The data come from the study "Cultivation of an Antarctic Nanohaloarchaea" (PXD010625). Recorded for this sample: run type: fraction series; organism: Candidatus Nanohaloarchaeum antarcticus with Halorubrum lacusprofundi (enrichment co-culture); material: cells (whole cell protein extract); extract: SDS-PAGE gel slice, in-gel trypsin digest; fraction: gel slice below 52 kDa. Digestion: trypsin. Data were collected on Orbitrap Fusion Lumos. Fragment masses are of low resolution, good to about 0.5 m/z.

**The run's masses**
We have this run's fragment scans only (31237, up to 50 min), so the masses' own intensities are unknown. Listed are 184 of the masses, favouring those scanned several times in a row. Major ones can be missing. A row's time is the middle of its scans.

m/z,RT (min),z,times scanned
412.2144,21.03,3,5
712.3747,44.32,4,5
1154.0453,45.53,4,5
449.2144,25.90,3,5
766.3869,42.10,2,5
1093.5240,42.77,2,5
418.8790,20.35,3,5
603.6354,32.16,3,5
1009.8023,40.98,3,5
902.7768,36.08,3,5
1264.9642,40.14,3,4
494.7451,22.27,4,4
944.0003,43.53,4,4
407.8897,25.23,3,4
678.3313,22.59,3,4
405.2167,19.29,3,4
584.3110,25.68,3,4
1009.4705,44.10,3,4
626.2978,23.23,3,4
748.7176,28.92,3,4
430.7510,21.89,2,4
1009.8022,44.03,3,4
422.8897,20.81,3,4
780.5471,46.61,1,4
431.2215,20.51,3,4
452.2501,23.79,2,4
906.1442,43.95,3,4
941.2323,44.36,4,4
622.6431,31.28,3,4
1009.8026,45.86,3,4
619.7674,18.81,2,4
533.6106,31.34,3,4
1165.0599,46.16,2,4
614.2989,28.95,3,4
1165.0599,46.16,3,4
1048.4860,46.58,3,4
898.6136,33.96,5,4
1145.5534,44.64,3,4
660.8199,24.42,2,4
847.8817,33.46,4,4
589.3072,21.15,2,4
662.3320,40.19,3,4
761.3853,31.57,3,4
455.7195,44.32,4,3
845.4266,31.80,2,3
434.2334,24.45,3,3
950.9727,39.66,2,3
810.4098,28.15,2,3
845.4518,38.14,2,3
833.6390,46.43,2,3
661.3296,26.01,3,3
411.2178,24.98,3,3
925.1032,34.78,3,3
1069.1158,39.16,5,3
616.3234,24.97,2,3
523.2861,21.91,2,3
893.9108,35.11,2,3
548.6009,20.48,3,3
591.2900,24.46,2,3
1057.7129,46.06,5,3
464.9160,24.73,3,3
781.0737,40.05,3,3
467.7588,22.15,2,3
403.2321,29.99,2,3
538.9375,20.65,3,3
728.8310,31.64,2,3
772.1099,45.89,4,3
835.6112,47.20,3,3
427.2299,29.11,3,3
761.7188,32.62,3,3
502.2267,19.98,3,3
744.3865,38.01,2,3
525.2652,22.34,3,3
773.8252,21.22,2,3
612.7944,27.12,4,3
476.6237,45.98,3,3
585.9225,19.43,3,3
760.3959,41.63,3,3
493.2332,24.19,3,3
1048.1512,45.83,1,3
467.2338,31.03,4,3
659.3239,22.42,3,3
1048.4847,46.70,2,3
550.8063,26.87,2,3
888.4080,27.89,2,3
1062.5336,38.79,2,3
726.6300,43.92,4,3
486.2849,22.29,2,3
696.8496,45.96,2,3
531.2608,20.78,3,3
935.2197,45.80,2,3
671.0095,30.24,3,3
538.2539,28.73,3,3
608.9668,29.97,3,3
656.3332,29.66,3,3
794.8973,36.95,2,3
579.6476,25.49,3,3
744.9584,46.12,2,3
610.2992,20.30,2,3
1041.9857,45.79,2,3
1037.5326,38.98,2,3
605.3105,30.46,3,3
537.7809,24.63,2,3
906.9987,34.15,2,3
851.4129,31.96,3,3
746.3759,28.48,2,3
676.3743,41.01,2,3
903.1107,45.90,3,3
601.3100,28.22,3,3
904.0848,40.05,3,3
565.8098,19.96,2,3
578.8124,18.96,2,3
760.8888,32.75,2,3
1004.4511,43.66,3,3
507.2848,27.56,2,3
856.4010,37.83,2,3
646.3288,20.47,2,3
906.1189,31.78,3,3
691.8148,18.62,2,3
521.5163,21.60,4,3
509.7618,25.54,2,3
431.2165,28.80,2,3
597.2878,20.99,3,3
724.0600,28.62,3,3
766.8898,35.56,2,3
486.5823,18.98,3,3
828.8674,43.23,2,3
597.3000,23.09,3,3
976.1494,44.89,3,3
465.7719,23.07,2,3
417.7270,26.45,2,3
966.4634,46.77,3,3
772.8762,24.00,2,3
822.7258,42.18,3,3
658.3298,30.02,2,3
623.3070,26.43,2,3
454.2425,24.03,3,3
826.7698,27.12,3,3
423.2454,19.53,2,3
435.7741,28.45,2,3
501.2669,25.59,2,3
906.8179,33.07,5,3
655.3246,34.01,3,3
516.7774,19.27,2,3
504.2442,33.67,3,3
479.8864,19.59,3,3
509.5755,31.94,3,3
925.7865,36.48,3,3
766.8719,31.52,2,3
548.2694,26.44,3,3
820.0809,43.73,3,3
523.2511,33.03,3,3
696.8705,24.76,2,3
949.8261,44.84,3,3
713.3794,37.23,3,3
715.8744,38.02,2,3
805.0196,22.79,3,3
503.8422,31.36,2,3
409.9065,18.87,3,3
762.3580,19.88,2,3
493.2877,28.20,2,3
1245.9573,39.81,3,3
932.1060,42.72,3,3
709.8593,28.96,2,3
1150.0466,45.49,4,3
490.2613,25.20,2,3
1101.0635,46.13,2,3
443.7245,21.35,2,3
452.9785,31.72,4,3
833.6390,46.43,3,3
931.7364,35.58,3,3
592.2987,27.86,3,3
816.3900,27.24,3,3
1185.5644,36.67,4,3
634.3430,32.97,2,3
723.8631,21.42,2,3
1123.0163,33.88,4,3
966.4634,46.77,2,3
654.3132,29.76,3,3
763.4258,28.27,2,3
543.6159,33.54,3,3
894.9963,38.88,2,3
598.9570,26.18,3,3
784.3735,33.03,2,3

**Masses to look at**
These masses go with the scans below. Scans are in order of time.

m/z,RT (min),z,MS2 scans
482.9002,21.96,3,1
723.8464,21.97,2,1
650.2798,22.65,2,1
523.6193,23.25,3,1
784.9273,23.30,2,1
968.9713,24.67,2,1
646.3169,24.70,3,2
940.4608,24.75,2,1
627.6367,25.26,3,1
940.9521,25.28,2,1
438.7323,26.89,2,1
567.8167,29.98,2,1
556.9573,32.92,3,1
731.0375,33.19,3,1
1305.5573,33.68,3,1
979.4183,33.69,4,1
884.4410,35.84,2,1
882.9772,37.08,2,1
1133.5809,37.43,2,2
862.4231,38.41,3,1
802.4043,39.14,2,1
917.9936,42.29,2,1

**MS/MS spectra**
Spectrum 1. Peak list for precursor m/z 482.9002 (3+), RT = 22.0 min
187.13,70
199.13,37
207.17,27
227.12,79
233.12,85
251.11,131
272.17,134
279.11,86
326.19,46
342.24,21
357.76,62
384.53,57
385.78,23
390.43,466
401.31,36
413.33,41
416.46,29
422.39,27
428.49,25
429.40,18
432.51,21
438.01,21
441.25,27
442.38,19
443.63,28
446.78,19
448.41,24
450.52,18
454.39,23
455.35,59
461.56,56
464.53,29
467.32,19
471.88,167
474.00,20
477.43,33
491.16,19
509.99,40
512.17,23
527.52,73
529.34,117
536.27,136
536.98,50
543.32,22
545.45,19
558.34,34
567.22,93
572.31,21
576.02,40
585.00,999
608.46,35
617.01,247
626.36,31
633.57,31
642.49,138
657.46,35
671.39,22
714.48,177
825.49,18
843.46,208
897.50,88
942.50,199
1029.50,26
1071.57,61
Interpreted peaks: 272.17 = y2 | 401.31 = y3 | 529.34 = y4 | 657.46 = y5 | 714.48 = y6 | 357.76 = y6²⁺ | 843.46 = y7 | 422.39 = y7²⁺ | 942.50 = y8 | 471.88 = y8²⁺ | 1071.57 = y9 | 536.27 = y9²⁺ | 585.00 = y10²⁺ | 390.43 = y10³⁺ | 642.49 = y11²⁺ | 279.11 = b2 | 1029.50 = b9-NH3 | 251.11 = a2 | 233.12 = y6-H2O³⁺ or y6-NH3³⁺
Candidate sequences: {"YDPEVEGKQEPR": 0.99}

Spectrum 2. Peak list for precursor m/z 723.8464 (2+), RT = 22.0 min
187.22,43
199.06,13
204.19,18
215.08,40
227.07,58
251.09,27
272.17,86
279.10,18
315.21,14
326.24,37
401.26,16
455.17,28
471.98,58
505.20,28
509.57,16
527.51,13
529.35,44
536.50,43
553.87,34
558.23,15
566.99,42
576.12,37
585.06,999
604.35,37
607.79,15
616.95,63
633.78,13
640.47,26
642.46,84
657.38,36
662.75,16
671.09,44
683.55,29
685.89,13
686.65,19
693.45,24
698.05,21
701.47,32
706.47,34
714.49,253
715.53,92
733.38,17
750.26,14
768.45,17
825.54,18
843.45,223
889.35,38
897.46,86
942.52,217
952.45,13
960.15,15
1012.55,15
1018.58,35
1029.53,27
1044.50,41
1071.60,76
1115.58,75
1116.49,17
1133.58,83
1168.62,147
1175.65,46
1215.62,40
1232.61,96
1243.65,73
The same neutral mass as scan 1, in a different charge state and at about the same time. The peaks in common include scan 1's y6, y7, y8, y8²⁺, y9, y9²⁺, y10²⁺ and y11²⁺.
Interpreted peaks: 272.17 = y2 | 401.26 = y3 | 529.35 = y4 | 657.38 = y5 | 714.49 = y6 | 843.45 = y7 | 942.52 = y8 | 471.98 = y8²⁺ | 1071.60 = y9 | 536.50 = y9²⁺ | 1168.62 = y10 | 585.06 = y10²⁺ | 642.46 = y11²⁺ | 279.10 = b2 | 505.20 = b4 | 604.35 = b5 | 733.38 = b6 | 1175.65 = b10 | 640.47 = y5-NH3 | 1029.53 = b9-NH3 | 251.09 = a2 | 1018.58 = a9 | 715.53 = y6 13C
Candidate sequences: {"YDPEVEGKQEPR": 0.99}

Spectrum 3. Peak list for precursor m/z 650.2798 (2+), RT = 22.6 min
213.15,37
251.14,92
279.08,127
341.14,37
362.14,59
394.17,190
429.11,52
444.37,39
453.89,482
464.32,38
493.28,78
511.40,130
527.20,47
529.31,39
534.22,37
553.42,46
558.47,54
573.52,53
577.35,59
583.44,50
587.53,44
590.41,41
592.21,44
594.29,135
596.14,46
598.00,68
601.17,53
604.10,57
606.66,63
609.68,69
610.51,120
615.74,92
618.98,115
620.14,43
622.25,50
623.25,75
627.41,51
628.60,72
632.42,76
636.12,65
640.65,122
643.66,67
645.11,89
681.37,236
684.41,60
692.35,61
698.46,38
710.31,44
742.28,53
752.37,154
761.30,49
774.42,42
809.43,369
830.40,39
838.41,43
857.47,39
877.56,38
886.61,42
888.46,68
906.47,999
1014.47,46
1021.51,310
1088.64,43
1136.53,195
Interpreted peaks: 362.14 = y3 | 493.28 = y4 | 594.29 = y5 | 681.37 = y6 | 752.37 = y7 | 809.43 = y8 | 906.47 = y9 | 453.89 = y9²⁺ | 1021.51 = y10 | 511.40 = y10²⁺ | 1136.53 = y11 | 279.08 = b2 | 394.17 = b3 | 577.35 = y5-NH3 | 888.46 = y9-H2O | 601.17 = b6-H2O | 251.14 = a2
Candidate sequences: {"YDDPGASTMSQK": 0.99}

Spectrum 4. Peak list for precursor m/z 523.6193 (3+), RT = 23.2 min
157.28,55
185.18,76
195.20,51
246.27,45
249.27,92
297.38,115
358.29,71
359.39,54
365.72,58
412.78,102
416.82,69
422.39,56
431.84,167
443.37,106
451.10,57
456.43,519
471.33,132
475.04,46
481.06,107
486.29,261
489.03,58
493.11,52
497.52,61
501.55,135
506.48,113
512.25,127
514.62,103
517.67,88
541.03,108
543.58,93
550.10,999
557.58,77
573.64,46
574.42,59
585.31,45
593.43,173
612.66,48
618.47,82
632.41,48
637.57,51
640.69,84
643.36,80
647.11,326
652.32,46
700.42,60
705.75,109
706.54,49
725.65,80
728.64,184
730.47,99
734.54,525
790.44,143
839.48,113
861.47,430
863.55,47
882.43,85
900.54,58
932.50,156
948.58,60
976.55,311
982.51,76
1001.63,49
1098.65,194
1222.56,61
Interpreted peaks: 456.43 = y4 | 593.43 = y5 | 297.38 = y5²⁺ | 730.47 = y6 | 365.72 = y6²⁺ | 422.39 = y7²⁺ | 900.54 = y8 | 451.10 = y8²⁺ | 1001.63 = y9 | 501.55 = y9²⁺ | 1098.65 = y10 | 550.10 = y10²⁺ | 618.47 = y11²⁺ | 412.78 = y11³⁺ | 647.11 = y12²⁺ | 431.84 = y12³⁺ | 728.64 = y13²⁺ | 486.29 = y13³⁺ | 471.33 = b4 | 839.48 = b8 | 976.55 = b9 | 489.03 = b9²⁺ | 557.58 = b10²⁺ | 541.03 = y10-H2O²⁺ | 632.41 = b12-H2O²⁺ | 249.27 = a2 | 443.37 = a4 | 517.67 = parent-H2O³⁺
Candidate sequences: {"LYGHPTGIHHPALR": 0.99}

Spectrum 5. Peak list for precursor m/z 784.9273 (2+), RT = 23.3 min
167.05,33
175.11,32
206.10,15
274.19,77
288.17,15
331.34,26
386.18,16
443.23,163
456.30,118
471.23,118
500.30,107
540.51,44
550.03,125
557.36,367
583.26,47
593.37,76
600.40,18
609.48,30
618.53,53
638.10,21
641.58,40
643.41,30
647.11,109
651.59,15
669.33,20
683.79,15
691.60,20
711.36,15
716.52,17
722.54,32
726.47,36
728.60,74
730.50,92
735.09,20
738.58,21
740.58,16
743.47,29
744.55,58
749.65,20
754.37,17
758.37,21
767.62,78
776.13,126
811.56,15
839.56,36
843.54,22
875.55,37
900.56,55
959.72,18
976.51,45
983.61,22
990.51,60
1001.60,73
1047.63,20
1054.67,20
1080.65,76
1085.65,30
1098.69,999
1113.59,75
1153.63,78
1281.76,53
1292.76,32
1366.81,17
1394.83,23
The same neutral mass as scan 4, at another charge and at about the same time. The peaks in common include scan 4's y6, y8, y9, y10, y10²⁺, y11²⁺, y12²⁺ and y13²⁺.
Interpreted peaks: 175.11 = y1 | 456.30 = y4 | 593.37 = y5 | 730.50 = y6 | 843.54 = y7 | 900.56 = y8 | 1001.60 = y9 | 1098.69 = y10 | 550.03 = y10²⁺ | 618.53 = y11²⁺ | 1292.76 = y12 | 647.11 = y12²⁺ | 728.60 = y13²⁺ | 471.23 = b4 | 669.33 = b6 | 726.47 = b7 | 839.56 = b8 | 976.51 = b9 | 1113.59 = b10 | 557.36 = b10²⁺ | 1281.76 = b12 | 1394.83 = b13 | 983.61 = y9-H2O | 1080.65 = y10-H2O | 443.23 = a4 | 1085.65 = a10 | 776.13 = parent-H2O²⁺
Candidate sequences: {"LYGHPTGIHHPALR": 0.99}

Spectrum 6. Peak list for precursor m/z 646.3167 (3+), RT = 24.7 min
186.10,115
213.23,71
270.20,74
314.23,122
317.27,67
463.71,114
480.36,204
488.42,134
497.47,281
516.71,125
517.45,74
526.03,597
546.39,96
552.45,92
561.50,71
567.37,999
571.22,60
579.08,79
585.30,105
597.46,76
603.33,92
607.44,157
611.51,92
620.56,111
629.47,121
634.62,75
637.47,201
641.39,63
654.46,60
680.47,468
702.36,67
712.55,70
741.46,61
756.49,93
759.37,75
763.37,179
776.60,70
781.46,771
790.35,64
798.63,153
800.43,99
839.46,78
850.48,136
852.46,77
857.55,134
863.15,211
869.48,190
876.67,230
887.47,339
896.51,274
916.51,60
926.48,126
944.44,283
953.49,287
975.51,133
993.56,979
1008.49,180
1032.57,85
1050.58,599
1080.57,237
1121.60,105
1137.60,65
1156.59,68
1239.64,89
Interpreted peaks: 317.27 = y3 | 480.36 = y4 | 567.37 = y5 | 680.47 = y6 | 781.46 = y7 | 896.51 = y8 | 993.56 = y9 | 497.47 = y9²⁺ | 1080.57 = y10 | 798.63 = y14²⁺ | 876.67 = y16²⁺ | 186.10 = b2 | 641.39 = b6 | 756.49 = b7 | 857.55 = b8 | 944.44 = b9 | 1156.59 = b11 | 629.47 = b12²⁺ | 975.51 = y9-H2O | 488.42 = y9-H2O²⁺ | 926.48 = b9-H2O | 1239.64 = b12-H2O | 620.56 = b12-H2O²⁺ | 314.23 = a4
Candidate sequences: {"GQGVK(cam)NDTSPDTISYAAR": 0.35, "GQGVKND(cam)TSPDTISYAAR": 0.30, "another sequence or form": 0.35}

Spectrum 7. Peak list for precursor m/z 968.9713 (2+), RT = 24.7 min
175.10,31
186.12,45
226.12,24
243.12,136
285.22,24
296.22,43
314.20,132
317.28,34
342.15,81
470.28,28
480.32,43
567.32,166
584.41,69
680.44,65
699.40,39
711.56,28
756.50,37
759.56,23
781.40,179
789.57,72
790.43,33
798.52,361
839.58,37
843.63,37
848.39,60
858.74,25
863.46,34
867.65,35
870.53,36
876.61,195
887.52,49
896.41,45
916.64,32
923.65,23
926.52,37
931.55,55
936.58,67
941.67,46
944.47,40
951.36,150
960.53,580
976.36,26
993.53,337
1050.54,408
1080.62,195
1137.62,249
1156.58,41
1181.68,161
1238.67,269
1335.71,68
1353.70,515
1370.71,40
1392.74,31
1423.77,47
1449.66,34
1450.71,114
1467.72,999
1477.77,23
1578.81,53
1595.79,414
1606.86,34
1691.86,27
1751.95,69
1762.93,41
Interpreted peaks: 175.10 = y1 | 317.28 = y3 | 480.32 = y4 | 680.44 = y6 | 781.40 = y7 | 896.41 = y8 | 993.53 = y9 | 1080.62 = y10 | 1181.68 = y11 | 1353.70 = y12 | 1467.72 = y13 | 1595.79 = y14 | 798.52 = y14²⁺ | 1751.95 = y16 | 876.61 = y16²⁺ | 186.12 = b2 | 243.12 = b3 | 342.15 = b4 | 470.28 = b5 | 584.41 = b6 | 756.50 = b7 | 944.47 = b9 | 1156.58 = b11 | 1370.71 = b13 | 1691.86 = b16 | 1762.93 = b17 | 1335.71 = y12-H2O | 1449.66 = y13-H2O | 1450.71 = y13-NH3 | 1578.81 = y14-NH3 | 931.55 = y17-H2O²⁺ | 226.12 = b3-NH3 | 926.52 = b9-H2O | 314.20 = a4 | 567.32 = y5 or b6-NH3
Candidate sequences: {"GQGVKND(cam)TSPDTISYAAR": 0.70, "another sequence or form": 0.30}

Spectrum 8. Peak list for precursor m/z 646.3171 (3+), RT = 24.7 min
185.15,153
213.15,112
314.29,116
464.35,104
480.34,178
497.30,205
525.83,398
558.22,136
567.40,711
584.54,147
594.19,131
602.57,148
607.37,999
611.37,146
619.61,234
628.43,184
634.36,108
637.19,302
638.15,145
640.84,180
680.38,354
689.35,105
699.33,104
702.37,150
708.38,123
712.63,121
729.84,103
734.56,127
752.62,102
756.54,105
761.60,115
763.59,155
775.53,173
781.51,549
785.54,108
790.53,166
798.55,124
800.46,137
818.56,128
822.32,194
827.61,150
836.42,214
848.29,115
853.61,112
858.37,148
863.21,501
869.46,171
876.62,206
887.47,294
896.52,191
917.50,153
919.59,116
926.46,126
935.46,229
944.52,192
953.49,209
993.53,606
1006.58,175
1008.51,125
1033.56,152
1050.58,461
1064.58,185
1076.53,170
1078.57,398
Interpreted peaks: 480.34 = y4 | 567.40 = y5 | 680.38 = y6 | 781.51 = y7 | 953.49 = y8 | 1050.58 = y9 | 525.83 = y9²⁺ | 734.56 = y13²⁺ | 798.55 = y14²⁺ | 848.29 = y15²⁺ | 876.62 = y16²⁺ | 699.33 = b7 | 800.46 = b8 | 887.47 = b9 | 1033.56 = y9-NH3 | 869.46 = b9-H2O
Candidate sequences: {"GQGVKNDTSPD(cam)TISYAAR": 0.75, "another sequence or form": 0.25}

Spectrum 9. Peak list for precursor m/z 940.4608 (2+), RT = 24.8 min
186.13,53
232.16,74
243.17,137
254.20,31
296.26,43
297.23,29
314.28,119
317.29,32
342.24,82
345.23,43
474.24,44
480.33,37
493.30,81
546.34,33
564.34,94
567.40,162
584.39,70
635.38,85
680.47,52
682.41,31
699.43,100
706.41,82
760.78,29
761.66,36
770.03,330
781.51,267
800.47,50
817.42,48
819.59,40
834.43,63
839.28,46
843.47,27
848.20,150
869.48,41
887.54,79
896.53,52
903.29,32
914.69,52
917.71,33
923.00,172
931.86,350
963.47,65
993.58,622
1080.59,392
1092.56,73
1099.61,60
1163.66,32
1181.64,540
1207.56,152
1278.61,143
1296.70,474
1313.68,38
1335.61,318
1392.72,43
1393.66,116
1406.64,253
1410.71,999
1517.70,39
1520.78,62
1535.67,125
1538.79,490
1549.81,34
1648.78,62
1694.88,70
Interpreted peaks: 317.29 = y3 | 480.33 = y4 | 680.47 = y6 | 781.51 = y7 | 896.53 = y8 | 993.58 = y9 | 1080.59 = y10 | 1181.64 = y11 | 1296.70 = y12 | 1410.71 = y13 | 1538.79 = y14 | 770.03 = y14²⁺ | 819.59 = y15²⁺ | 1694.88 = y16 | 848.20 = y16²⁺ | 186.13 = b2 | 243.17 = b3 | 342.24 = b4 | 584.39 = b6 | 699.43 = b7 | 800.47 = b8 | 887.54 = b9 | 1099.61 = b11 | 1313.68 = b13 | 1163.66 = y11-H2O | 1278.61 = y12-H2O | 1392.72 = y13-H2O | 1393.66 = y13-NH3 | 1520.78 = y14-H2O | 682.41 = b7-NH3 | 869.48 = b9-H2O | 314.28 = a4 | 567.40 = y5 or b6-NH3 | 931.86 = parent-H2O²⁺
Candidate sequences: {"GQGVKNDTSPDTISYAAR": 0.99}

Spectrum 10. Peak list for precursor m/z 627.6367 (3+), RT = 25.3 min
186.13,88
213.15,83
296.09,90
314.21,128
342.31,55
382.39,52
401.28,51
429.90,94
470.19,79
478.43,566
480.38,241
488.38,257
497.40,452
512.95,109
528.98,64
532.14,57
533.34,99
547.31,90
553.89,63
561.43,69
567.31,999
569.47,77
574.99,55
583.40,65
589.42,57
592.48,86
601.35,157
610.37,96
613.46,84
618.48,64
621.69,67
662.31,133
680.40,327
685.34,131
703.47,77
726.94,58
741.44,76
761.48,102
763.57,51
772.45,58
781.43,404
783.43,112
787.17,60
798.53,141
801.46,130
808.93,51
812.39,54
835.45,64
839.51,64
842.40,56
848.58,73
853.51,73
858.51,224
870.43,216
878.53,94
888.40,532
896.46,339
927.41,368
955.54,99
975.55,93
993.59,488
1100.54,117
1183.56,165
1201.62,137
Against scan 9, this peptide measures about 0.98 Da heavier. The peaks in common include scan 9's b2, b4, y4, y6, y7, y8, y9 and y16²⁺.
Interpreted peaks: 480.38 = y4 | 567.31 = y5 | 680.40 = y6 | 781.43 = y7 | 896.46 = y8 | 993.59 = y9 | 497.40 = y9²⁺ | 547.31 = y15³⁺ | 848.58 = y16²⁺ | 186.13 = b2 | 342.31 = b4 | 470.19 = b5 | 801.46 = b8 | 401.28 = b8²⁺ | 888.40 = b9 | 1100.54 = b11 | 1201.62 = b12 | 601.35 = b12²⁺ | 662.31 = y6-H2O | 878.53 = y8-H2O | 975.55 = y9-H2O | 488.38 = y9-H2O²⁺ | 761.48 = y14-H2O²⁺ | 839.51 = y16-H2O²⁺ | 870.43 = b9-H2O | 1183.56 = b12-H2O | 592.48 = b12-H2O²⁺ | 314.21 = a4 | 621.69 = parent-H2O³⁺
Candidate sequences: {"GQGVKN(deam)DTSPDTISYAAR": 0.90}

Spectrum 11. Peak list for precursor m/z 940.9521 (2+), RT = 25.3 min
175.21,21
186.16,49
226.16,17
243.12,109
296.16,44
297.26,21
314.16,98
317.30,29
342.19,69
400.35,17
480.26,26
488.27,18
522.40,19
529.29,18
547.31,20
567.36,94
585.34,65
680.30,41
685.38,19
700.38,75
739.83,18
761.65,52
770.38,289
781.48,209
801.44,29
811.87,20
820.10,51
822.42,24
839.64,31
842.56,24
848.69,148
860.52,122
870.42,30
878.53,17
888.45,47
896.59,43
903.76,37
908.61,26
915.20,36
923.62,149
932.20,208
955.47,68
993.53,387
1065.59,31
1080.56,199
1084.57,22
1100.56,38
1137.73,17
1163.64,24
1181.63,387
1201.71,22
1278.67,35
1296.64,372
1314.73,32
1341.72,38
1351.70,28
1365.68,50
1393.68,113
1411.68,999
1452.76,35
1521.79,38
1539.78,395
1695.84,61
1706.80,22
Same neutral mass as scan 10, in a different charge state and at about the same time. Recurring here: that scan's b11, b12, y4, y6, y7, y8, y9 and y16²⁺.
Interpreted peaks: 175.21 = y1 | 317.30 = y3 | 480.26 = y4 | 680.30 = y6 | 781.48 = y7 | 896.59 = y8 | 993.53 = y9 | 1080.56 = y10 | 1181.63 = y11 | 1296.64 = y12 | 1411.68 = y13 | 1539.78 = y14 | 770.38 = y14²⁺ | 820.10 = y15²⁺ | 1695.84 = y16 | 848.69 = y16²⁺ | 186.16 = b2 | 243.12 = b3 | 342.19 = b4 | 585.34 = b6 | 700.38 = b7 | 801.44 = b8 | 888.45 = b9 | 1100.56 = b11 | 1201.71 = b12 | 1314.73 = b13 | 1706.80 = b17 | 878.53 = y8-H2O | 1163.64 = y11-H2O | 1278.67 = y12-H2O | 1393.68 = y13-H2O | 1521.79 = y14-H2O | 226.16 = b3-NH3 | 870.42 = b9-H2O | 314.16 = a4 | 860.52 = a9 | 567.36 = y5 or b6-H2O | 932.20 = parent-H2O²⁺
Candidate sequences: {"GQGVKN(deam)DTSPDTISYAAR": 0.99}

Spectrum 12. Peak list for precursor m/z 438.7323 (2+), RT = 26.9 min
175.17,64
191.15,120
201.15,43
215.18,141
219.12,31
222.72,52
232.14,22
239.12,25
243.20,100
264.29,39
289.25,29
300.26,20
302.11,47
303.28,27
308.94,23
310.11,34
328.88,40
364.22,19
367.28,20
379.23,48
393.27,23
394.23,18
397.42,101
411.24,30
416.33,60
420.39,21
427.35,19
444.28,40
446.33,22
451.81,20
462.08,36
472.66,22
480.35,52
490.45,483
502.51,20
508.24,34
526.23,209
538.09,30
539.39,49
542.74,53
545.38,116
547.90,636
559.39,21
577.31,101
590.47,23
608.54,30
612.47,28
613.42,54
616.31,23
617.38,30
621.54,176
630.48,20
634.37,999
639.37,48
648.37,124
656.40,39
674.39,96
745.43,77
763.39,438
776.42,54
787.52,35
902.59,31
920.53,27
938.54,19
Interpreted peaks: 175.17 = y1 | 232.14 = y2 | 577.31 = y5 | 634.37 = y6 | 763.39 = y7 | 243.20 = b2 | 300.26 = b3 | 397.42 = b4 | 559.39 = y5-H2O | 616.31 = y6-H2O | 745.43 = y7-H2O | 674.39 = a7 | 215.18 = a2 or y2-NH3
Candidate sequences: {"IEGPTFGR": 0.99}

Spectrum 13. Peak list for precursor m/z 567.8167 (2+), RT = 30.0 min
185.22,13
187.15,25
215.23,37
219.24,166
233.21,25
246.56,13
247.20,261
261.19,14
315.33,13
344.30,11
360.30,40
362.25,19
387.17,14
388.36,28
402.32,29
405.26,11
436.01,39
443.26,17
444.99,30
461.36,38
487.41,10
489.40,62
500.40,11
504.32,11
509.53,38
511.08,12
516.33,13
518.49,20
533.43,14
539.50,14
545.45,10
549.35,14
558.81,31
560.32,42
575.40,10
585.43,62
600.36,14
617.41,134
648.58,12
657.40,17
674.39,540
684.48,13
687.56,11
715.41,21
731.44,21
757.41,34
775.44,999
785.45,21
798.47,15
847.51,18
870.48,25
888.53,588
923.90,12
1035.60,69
Interpreted peaks: 402.32 = y4 | 489.40 = y5 | 560.32 = y6 | 617.41 = y7 | 674.39 = y8 | 775.44 = y9 | 388.36 = y9²⁺ | 888.53 = y10 | 444.99 = y10²⁺ | 1035.60 = y11 | 247.20 = b2 | 360.30 = b3 | 461.36 = b4 | 215.23 = y2-NH3 | 757.41 = y9-H2O | 870.48 = y10-H2O | 715.41 = b8-H2O | 219.24 = a2 | 558.81 = parent-H2O²⁺
Candidate sequences: {"VFITGGASGLGR": 0.99}

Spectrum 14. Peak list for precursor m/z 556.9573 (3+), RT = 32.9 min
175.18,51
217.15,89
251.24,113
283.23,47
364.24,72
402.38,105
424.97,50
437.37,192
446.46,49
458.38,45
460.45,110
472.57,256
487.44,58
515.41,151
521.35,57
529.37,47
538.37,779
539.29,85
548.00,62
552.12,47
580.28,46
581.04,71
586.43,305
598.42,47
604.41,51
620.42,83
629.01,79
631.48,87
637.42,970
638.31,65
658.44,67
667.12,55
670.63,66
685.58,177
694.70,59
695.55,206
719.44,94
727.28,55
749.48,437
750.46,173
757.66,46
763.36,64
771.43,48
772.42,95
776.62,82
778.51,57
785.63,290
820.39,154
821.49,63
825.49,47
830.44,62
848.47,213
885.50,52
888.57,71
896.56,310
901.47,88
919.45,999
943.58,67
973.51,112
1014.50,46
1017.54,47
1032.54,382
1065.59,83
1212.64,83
Interpreted peaks: 175.18 = y1 | 437.37 = y3 | 538.37 = y4 | 637.42 = y5 | 750.46 = y6 | 1065.59 = y9 | 1212.64 = y10 | 785.63 = y14²⁺ | 604.41 = b6 | 719.44 = b7 | 848.47 = b8 | 424.97 = b8²⁺ | 919.45 = b9 | 460.45 = b9²⁺ | 1032.54 = b10 | 521.35 = y4-NH3 | 620.42 = y5-NH3 | 402.38 = y7-H2O²⁺ | 776.62 = y14-H2O²⁺ | 586.43 = b6-H2O | 830.44 = b8-H2O | 901.47 = b9-H2O | 1014.50 = b10-H2O | 539.29 = y4 13C | 638.31 = y5 13C
Candidate sequences: {"VGGDKFDEAIVTYVR": 0.99}

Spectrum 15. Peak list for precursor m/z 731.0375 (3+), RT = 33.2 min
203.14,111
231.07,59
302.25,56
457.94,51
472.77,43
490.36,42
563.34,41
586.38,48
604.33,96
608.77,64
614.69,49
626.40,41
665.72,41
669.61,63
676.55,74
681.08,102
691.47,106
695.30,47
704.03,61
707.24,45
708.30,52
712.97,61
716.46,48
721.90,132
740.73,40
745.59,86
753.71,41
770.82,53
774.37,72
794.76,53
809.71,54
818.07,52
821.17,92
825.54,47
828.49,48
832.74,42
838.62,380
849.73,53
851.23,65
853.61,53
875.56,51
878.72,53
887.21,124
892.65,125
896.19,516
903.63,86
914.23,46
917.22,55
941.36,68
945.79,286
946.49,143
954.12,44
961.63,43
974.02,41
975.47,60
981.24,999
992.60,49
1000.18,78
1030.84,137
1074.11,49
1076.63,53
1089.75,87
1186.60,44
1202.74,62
Interpreted peaks: no ion series assigned
Candidate sequences: no reliable match

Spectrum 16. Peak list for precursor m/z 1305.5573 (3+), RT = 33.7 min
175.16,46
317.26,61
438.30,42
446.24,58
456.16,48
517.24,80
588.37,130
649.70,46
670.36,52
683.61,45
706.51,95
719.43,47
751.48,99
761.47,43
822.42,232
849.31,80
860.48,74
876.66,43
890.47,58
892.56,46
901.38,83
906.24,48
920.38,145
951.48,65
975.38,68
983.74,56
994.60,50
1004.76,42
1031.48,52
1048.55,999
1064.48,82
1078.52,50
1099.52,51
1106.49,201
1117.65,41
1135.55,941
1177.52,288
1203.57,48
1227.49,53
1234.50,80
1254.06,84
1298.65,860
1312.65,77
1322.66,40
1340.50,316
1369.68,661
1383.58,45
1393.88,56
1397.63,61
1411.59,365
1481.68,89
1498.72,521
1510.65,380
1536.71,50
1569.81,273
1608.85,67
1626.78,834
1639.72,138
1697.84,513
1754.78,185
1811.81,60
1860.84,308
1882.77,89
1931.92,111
Interpreted peaks: 175.16 = y1 | 317.26 = y3 | 446.24 = y4 | 517.24 = y5 | 588.37 = y6 | 751.48 = y7 | 822.42 = y8 | 951.48 = y9 | 1048.55 = y10 | 1135.55 = y11 | 1298.65 = y12 | 1369.68 = y13 | 1498.72 = y14 | 1569.81 = y15 | 1626.78 = y16 | 1697.84 = y17 | 1860.84 = y18 | 1931.92 = y19 | 849.31 = b6 | 920.38 = b7 | 1106.49 = b9 | 1177.52 = b10 | 1340.50 = b11 | 1411.59 = b12 | 706.51 = b12²⁺ | 1510.65 = b13 | 1639.72 = b14 | 1754.78 = b15 | 1811.81 = b16 | 1882.77 = b17 | 1031.48 = y10-NH3 | 1117.65 = y11-H2O | 1481.68 = y14-NH3 | 1608.85 = y16-H2O | 1322.66 = b11-H2O | 1078.52 = a9 | 1312.65 = a11 | 1383.58 = a12
Candidate sequences: {"LYC(cam)DC(cam)HAGEAYAVEDGATAYAGAEAYSPEAYAAEAAR": 0.99}

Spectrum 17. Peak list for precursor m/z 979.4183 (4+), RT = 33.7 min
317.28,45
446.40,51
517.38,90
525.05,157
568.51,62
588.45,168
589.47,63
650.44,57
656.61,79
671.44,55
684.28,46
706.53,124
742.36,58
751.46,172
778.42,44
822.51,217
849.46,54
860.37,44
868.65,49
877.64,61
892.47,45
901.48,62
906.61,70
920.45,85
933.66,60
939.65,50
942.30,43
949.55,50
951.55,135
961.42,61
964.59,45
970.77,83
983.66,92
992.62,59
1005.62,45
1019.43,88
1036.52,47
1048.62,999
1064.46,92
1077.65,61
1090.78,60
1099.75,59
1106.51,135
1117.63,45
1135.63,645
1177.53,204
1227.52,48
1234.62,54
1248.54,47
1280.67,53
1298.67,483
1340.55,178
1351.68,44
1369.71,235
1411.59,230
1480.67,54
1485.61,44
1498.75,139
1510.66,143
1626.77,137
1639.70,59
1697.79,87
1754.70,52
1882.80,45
The same neutral mass as scan 16, in a different charge state and at about the same time. Shared peaks include scan 16's y9, y10, y11, y12, y13, y14, y16 and y17.
Interpreted peaks: 317.28 = y3 | 446.40 = y4 | 517.38 = y5 | 588.45 = y6 | 751.46 = y7 | 822.51 = y8 | 951.55 = y9 | 1048.62 = y10 | 525.05 = y10²⁺ | 1135.63 = y11 | 568.51 = y11²⁺ | 1298.67 = y12 | 1369.71 = y13 | 1498.75 = y14 | 1626.77 = y16 | 1697.79 = y17 | 920.45 = b7 | 1106.51 = b9 | 1177.53 = b10 | 1340.55 = b11 | 1411.59 = b12 | 706.53 = b12²⁺ | 1510.66 = b13 | 1639.70 = b14 | 1754.70 = b15 | 906.61 = b16²⁺ | 1882.80 = b17 | 992.62 = b18²⁺ | 1117.63 = y11-H2O | 1280.67 = y12-H2O | 1351.68 = y13-H2O | 1480.67 = y14-H2O | 983.66 = b18-H2O²⁺ | 892.47 = a7 | 949.55 = a8
Candidate sequences: {"LYC(cam)DC(cam)HAGEAYAVEDGATAYAGAEAYSPEAYAAEAAR": 0.99}

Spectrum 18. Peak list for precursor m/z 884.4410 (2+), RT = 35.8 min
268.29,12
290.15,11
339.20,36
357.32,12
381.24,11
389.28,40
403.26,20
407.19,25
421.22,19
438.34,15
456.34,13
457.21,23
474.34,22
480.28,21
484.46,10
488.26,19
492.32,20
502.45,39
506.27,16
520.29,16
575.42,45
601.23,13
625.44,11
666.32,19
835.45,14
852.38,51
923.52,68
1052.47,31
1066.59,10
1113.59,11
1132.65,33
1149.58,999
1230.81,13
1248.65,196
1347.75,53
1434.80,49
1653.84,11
Interpreted peaks: 480.28 = y4 | 666.32 = y6 | 852.38 = y7 | 923.52 = y8 | 1052.47 = y9 | 1149.58 = y10 | 575.42 = y10²⁺ | 1248.65 = y11 | 1347.75 = y12 | 1434.80 = y13 | 421.22 = b4 | 520.29 = b5 | 1132.65 = y10-NH3 | 403.26 = b4-H2O | 502.45 = b5-H2O
Candidate sequences: {"IGYSVVPEAWGEAYAR": 0.99}

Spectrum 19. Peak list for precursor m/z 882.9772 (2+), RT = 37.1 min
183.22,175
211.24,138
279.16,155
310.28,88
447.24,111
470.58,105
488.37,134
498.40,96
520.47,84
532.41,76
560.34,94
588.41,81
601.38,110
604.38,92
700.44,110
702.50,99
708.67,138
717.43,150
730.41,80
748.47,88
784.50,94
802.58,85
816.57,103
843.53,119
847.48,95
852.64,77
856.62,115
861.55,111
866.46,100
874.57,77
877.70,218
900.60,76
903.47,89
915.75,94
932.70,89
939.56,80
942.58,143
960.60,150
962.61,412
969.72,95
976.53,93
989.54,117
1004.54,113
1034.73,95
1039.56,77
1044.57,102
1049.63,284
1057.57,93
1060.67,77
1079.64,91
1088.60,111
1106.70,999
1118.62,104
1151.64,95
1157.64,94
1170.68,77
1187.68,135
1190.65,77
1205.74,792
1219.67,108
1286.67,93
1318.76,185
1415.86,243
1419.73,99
Interpreted peaks: 488.37 = y4 | 601.38 = y5 | 702.50 = y6 | 962.61 = y8 | 1049.63 = y9 | 1106.70 = y10 | 1205.74 = y11 | 1318.76 = y12 | 1415.86 = y13 | 708.67 = y13²⁺ | 279.16 = b2 | 447.24 = b4 | 560.34 = b5 | 900.60 = b9 | 1088.60 = y10-H2O | 1187.68 = y11-H2O | 532.41 = a5
Candidate sequences: {"YDAPIVGSPYTIELVK": 0.99}

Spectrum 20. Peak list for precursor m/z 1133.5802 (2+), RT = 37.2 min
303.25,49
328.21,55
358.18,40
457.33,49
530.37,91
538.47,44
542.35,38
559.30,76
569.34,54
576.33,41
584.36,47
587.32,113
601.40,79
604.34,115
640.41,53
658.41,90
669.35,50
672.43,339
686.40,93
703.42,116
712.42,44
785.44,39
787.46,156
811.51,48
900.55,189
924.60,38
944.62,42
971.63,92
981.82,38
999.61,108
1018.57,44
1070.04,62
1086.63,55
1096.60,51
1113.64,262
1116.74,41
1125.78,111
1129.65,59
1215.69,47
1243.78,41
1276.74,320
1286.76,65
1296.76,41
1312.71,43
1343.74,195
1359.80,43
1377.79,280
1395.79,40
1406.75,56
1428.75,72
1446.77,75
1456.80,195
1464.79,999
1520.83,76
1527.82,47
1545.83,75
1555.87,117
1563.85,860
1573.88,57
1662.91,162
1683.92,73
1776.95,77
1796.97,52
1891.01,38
Interpreted peaks: 303.25 = y3 | 530.37 = y6 | 601.40 = y7 | 672.43 = y8 | 787.46 = y9 | 900.55 = y10 | 999.61 = y11 | 1113.64 = y12 | 1276.74 = y13 | 1377.79 = y14 | 1464.79 = y15 | 1563.85 = y16 | 1662.91 = y17 | 1891.01 = y19 | 604.34 = b5 | 703.42 = b6 | 584.36 = y7-NH3 | 1096.60 = y12-NH3 | 1359.80 = y14-H2O | 1446.77 = y15-H2O | 1545.83 = y16-H2O | 358.18 = b3-H2O | 587.32 = b5-NH3 | 686.40 = b6-NH3 | 785.44 = b7-NH3 | 576.33 = a5
Candidate sequences: {"VFENNVVSTYNVLDAAGAVGAR": 0.99}

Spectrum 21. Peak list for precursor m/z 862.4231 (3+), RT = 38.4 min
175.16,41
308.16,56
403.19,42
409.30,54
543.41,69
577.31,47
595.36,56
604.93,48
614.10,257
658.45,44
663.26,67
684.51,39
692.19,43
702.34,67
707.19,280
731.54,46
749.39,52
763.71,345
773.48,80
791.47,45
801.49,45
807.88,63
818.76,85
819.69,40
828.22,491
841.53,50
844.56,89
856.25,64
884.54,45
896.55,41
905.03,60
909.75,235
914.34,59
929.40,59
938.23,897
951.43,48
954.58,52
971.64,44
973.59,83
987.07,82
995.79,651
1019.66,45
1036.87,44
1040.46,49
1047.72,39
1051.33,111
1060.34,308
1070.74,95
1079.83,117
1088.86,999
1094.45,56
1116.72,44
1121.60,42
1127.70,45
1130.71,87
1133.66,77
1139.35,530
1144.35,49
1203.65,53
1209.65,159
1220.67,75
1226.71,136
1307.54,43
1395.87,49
Interpreted peaks: 175.16 = y1 | 543.41 = y4 | 658.45 = y5 | 971.64 = y8 | 1226.71 = y11 | 614.10 = y11²⁺ | 828.22 = y15²⁺ | 909.75 = y16²⁺ | 938.23 = y17²⁺ | 995.79 = y18²⁺ | 1060.34 = y19²⁺ | 1088.86 = y20²⁺ | 1139.35 = y21²⁺ | 1220.67 = y22²⁺ | 308.16 = b3 | 409.30 = b4 | 595.36 = b6 | 1127.70 = b22²⁺ | 841.53 = y7-NH3 | 954.58 = y8-NH3 | 1209.65 = y11-NH3 | 1051.33 = y19-H2O²⁺ | 1079.83 = y20-H2O²⁺ | 577.31 = b6-H2O | 692.19 = b7-H2O | 707.19 = y13²⁺ or y19³⁺ | 763.71 = y14²⁺ or b15²⁺ | 856.25 = parent-H2O³⁺
Candidate sequences: {"SGYTGEDGYEISVPASIAEDLVRR with an M+1 precursor": 0.99}

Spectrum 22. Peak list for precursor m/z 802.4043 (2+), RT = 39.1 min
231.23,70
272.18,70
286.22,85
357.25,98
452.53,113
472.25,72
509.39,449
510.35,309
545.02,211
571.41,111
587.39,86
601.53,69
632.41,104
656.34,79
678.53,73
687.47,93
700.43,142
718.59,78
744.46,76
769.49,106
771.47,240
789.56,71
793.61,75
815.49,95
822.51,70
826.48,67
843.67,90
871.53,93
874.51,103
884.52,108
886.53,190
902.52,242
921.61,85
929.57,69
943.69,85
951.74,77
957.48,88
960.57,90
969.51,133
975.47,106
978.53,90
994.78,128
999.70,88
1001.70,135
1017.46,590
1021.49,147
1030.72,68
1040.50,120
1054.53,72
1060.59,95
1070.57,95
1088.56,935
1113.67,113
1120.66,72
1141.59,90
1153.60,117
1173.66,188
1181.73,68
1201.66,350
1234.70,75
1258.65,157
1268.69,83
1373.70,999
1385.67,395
Interpreted peaks: 231.23 = y2 | 587.39 = y6 | 357.25 = b3 | 571.41 = b5 | 700.43 = b6 | 771.47 = b7 | 902.52 = b8 | 1017.46 = b9 | 509.39 = b9²⁺ | 1088.56 = b10 | 545.02 = b10²⁺ | 1201.66 = b11 | 601.53 = b11²⁺ | 1258.65 = b12 | 1373.70 = b13 | 687.47 = b13²⁺ | 815.49 = y8-H2O | 886.53 = y9-H2O | 884.52 = b8-H2O | 1070.57 = b10-H2O | 874.51 = a8 | 1060.59 = a10 | 1173.66 = a11 | 793.61 = parent-H2O²⁺
Candidate sequences: {"ISRVDEAMDALGDVL": 0.98}

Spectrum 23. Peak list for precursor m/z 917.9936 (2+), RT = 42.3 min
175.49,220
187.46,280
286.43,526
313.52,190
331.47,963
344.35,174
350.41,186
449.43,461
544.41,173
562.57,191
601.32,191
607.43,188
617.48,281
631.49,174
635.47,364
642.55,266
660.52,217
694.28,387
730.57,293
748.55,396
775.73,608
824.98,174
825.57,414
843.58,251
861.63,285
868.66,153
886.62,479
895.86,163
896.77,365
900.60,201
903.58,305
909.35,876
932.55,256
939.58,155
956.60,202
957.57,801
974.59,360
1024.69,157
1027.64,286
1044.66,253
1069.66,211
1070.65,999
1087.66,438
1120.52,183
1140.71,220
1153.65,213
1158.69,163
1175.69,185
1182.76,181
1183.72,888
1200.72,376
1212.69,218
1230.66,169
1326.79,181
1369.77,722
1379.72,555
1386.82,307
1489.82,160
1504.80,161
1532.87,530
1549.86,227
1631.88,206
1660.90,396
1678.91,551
Interpreted peaks: 331.47 = y2 | 660.52 = y5 | 903.58 = y7 | 974.59 = y8 | 1087.66 = y9 | 544.41 = y9²⁺ | 1200.72 = y10 | 1386.82 = y11 | 694.28 = y11²⁺ | 1549.86 = y12 | 775.73 = y12²⁺ | 824.98 = y13²⁺ | 286.43 = b3 | 449.43 = b4 | 635.47 = b5 | 748.55 = b6 | 861.63 = b7 | 932.55 = b8 | 1175.69 = b10 | 1504.80 = b13 | 1660.90 = b14 | 642.55 = y5-H2O | 956.60 = y8-H2O | 957.57 = y8-NH3 | 1069.66 = y9-H2O | 1070.65 = y9-NH3 | 1182.76 = y10-H2O | 1183.72 = y10-NH3 | 1532.87 = y12-NH3 | 1631.88 = y13-NH3 | 617.48 = b5-H2O | 730.57 = b6-H2O | 843.58 = b7-H2O | 1158.69 = b10-NH3 | 607.43 = a5 | 909.35 = parent-H2O²⁺
Candidate sequences: {"SVVYWLLANETLDRR": 0.99}

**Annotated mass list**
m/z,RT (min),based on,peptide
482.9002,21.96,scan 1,YDPEVEGKQEPR
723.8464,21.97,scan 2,YDPEVEGKQEPR
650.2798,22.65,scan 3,YDDPGASTMSQK
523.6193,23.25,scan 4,LYGHPTGIHHPALR
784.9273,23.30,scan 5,LYGHPTGIHHPALR
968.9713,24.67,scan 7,GQGVKND(cam)TSPDTISYAAR (uncertain)
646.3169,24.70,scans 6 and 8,GQGVKNDTSPD(cam)TISYAAR (uncertain)
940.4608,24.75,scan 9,GQGVKNDTSPDTISYAAR
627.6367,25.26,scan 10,GQGVKN(deam)DTSPDTISYAAR
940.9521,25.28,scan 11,GQGVKN(deam)DTSPDTISYAAR
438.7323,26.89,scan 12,IEGPTFGR
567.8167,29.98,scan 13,VFITGGASGLGR
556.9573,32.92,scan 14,VGGDKFDEAIVTYVR
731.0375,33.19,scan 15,not assigned
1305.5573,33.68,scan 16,LYC(cam)DC(cam)HAGEAYAVEDGATAYAGAEAYSPEAYAAEAAR
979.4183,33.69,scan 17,LYC(cam)DC(cam)HAGEAYAVEDGATAYAGAEAYSPEAYAAEAAR
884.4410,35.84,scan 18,IGYSVVPEAWGEAYAR
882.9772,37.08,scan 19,YDAPIVGSPYTIELVK
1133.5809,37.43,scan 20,VFENNVVSTYNVLDAAGAVGAR
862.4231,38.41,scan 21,SGYTGEDGYEISVPASIAEDLVRR with an M+1 precursor
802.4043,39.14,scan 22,ISRVDEAMDALGDVL
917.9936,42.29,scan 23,SVVYWLLANETLDRR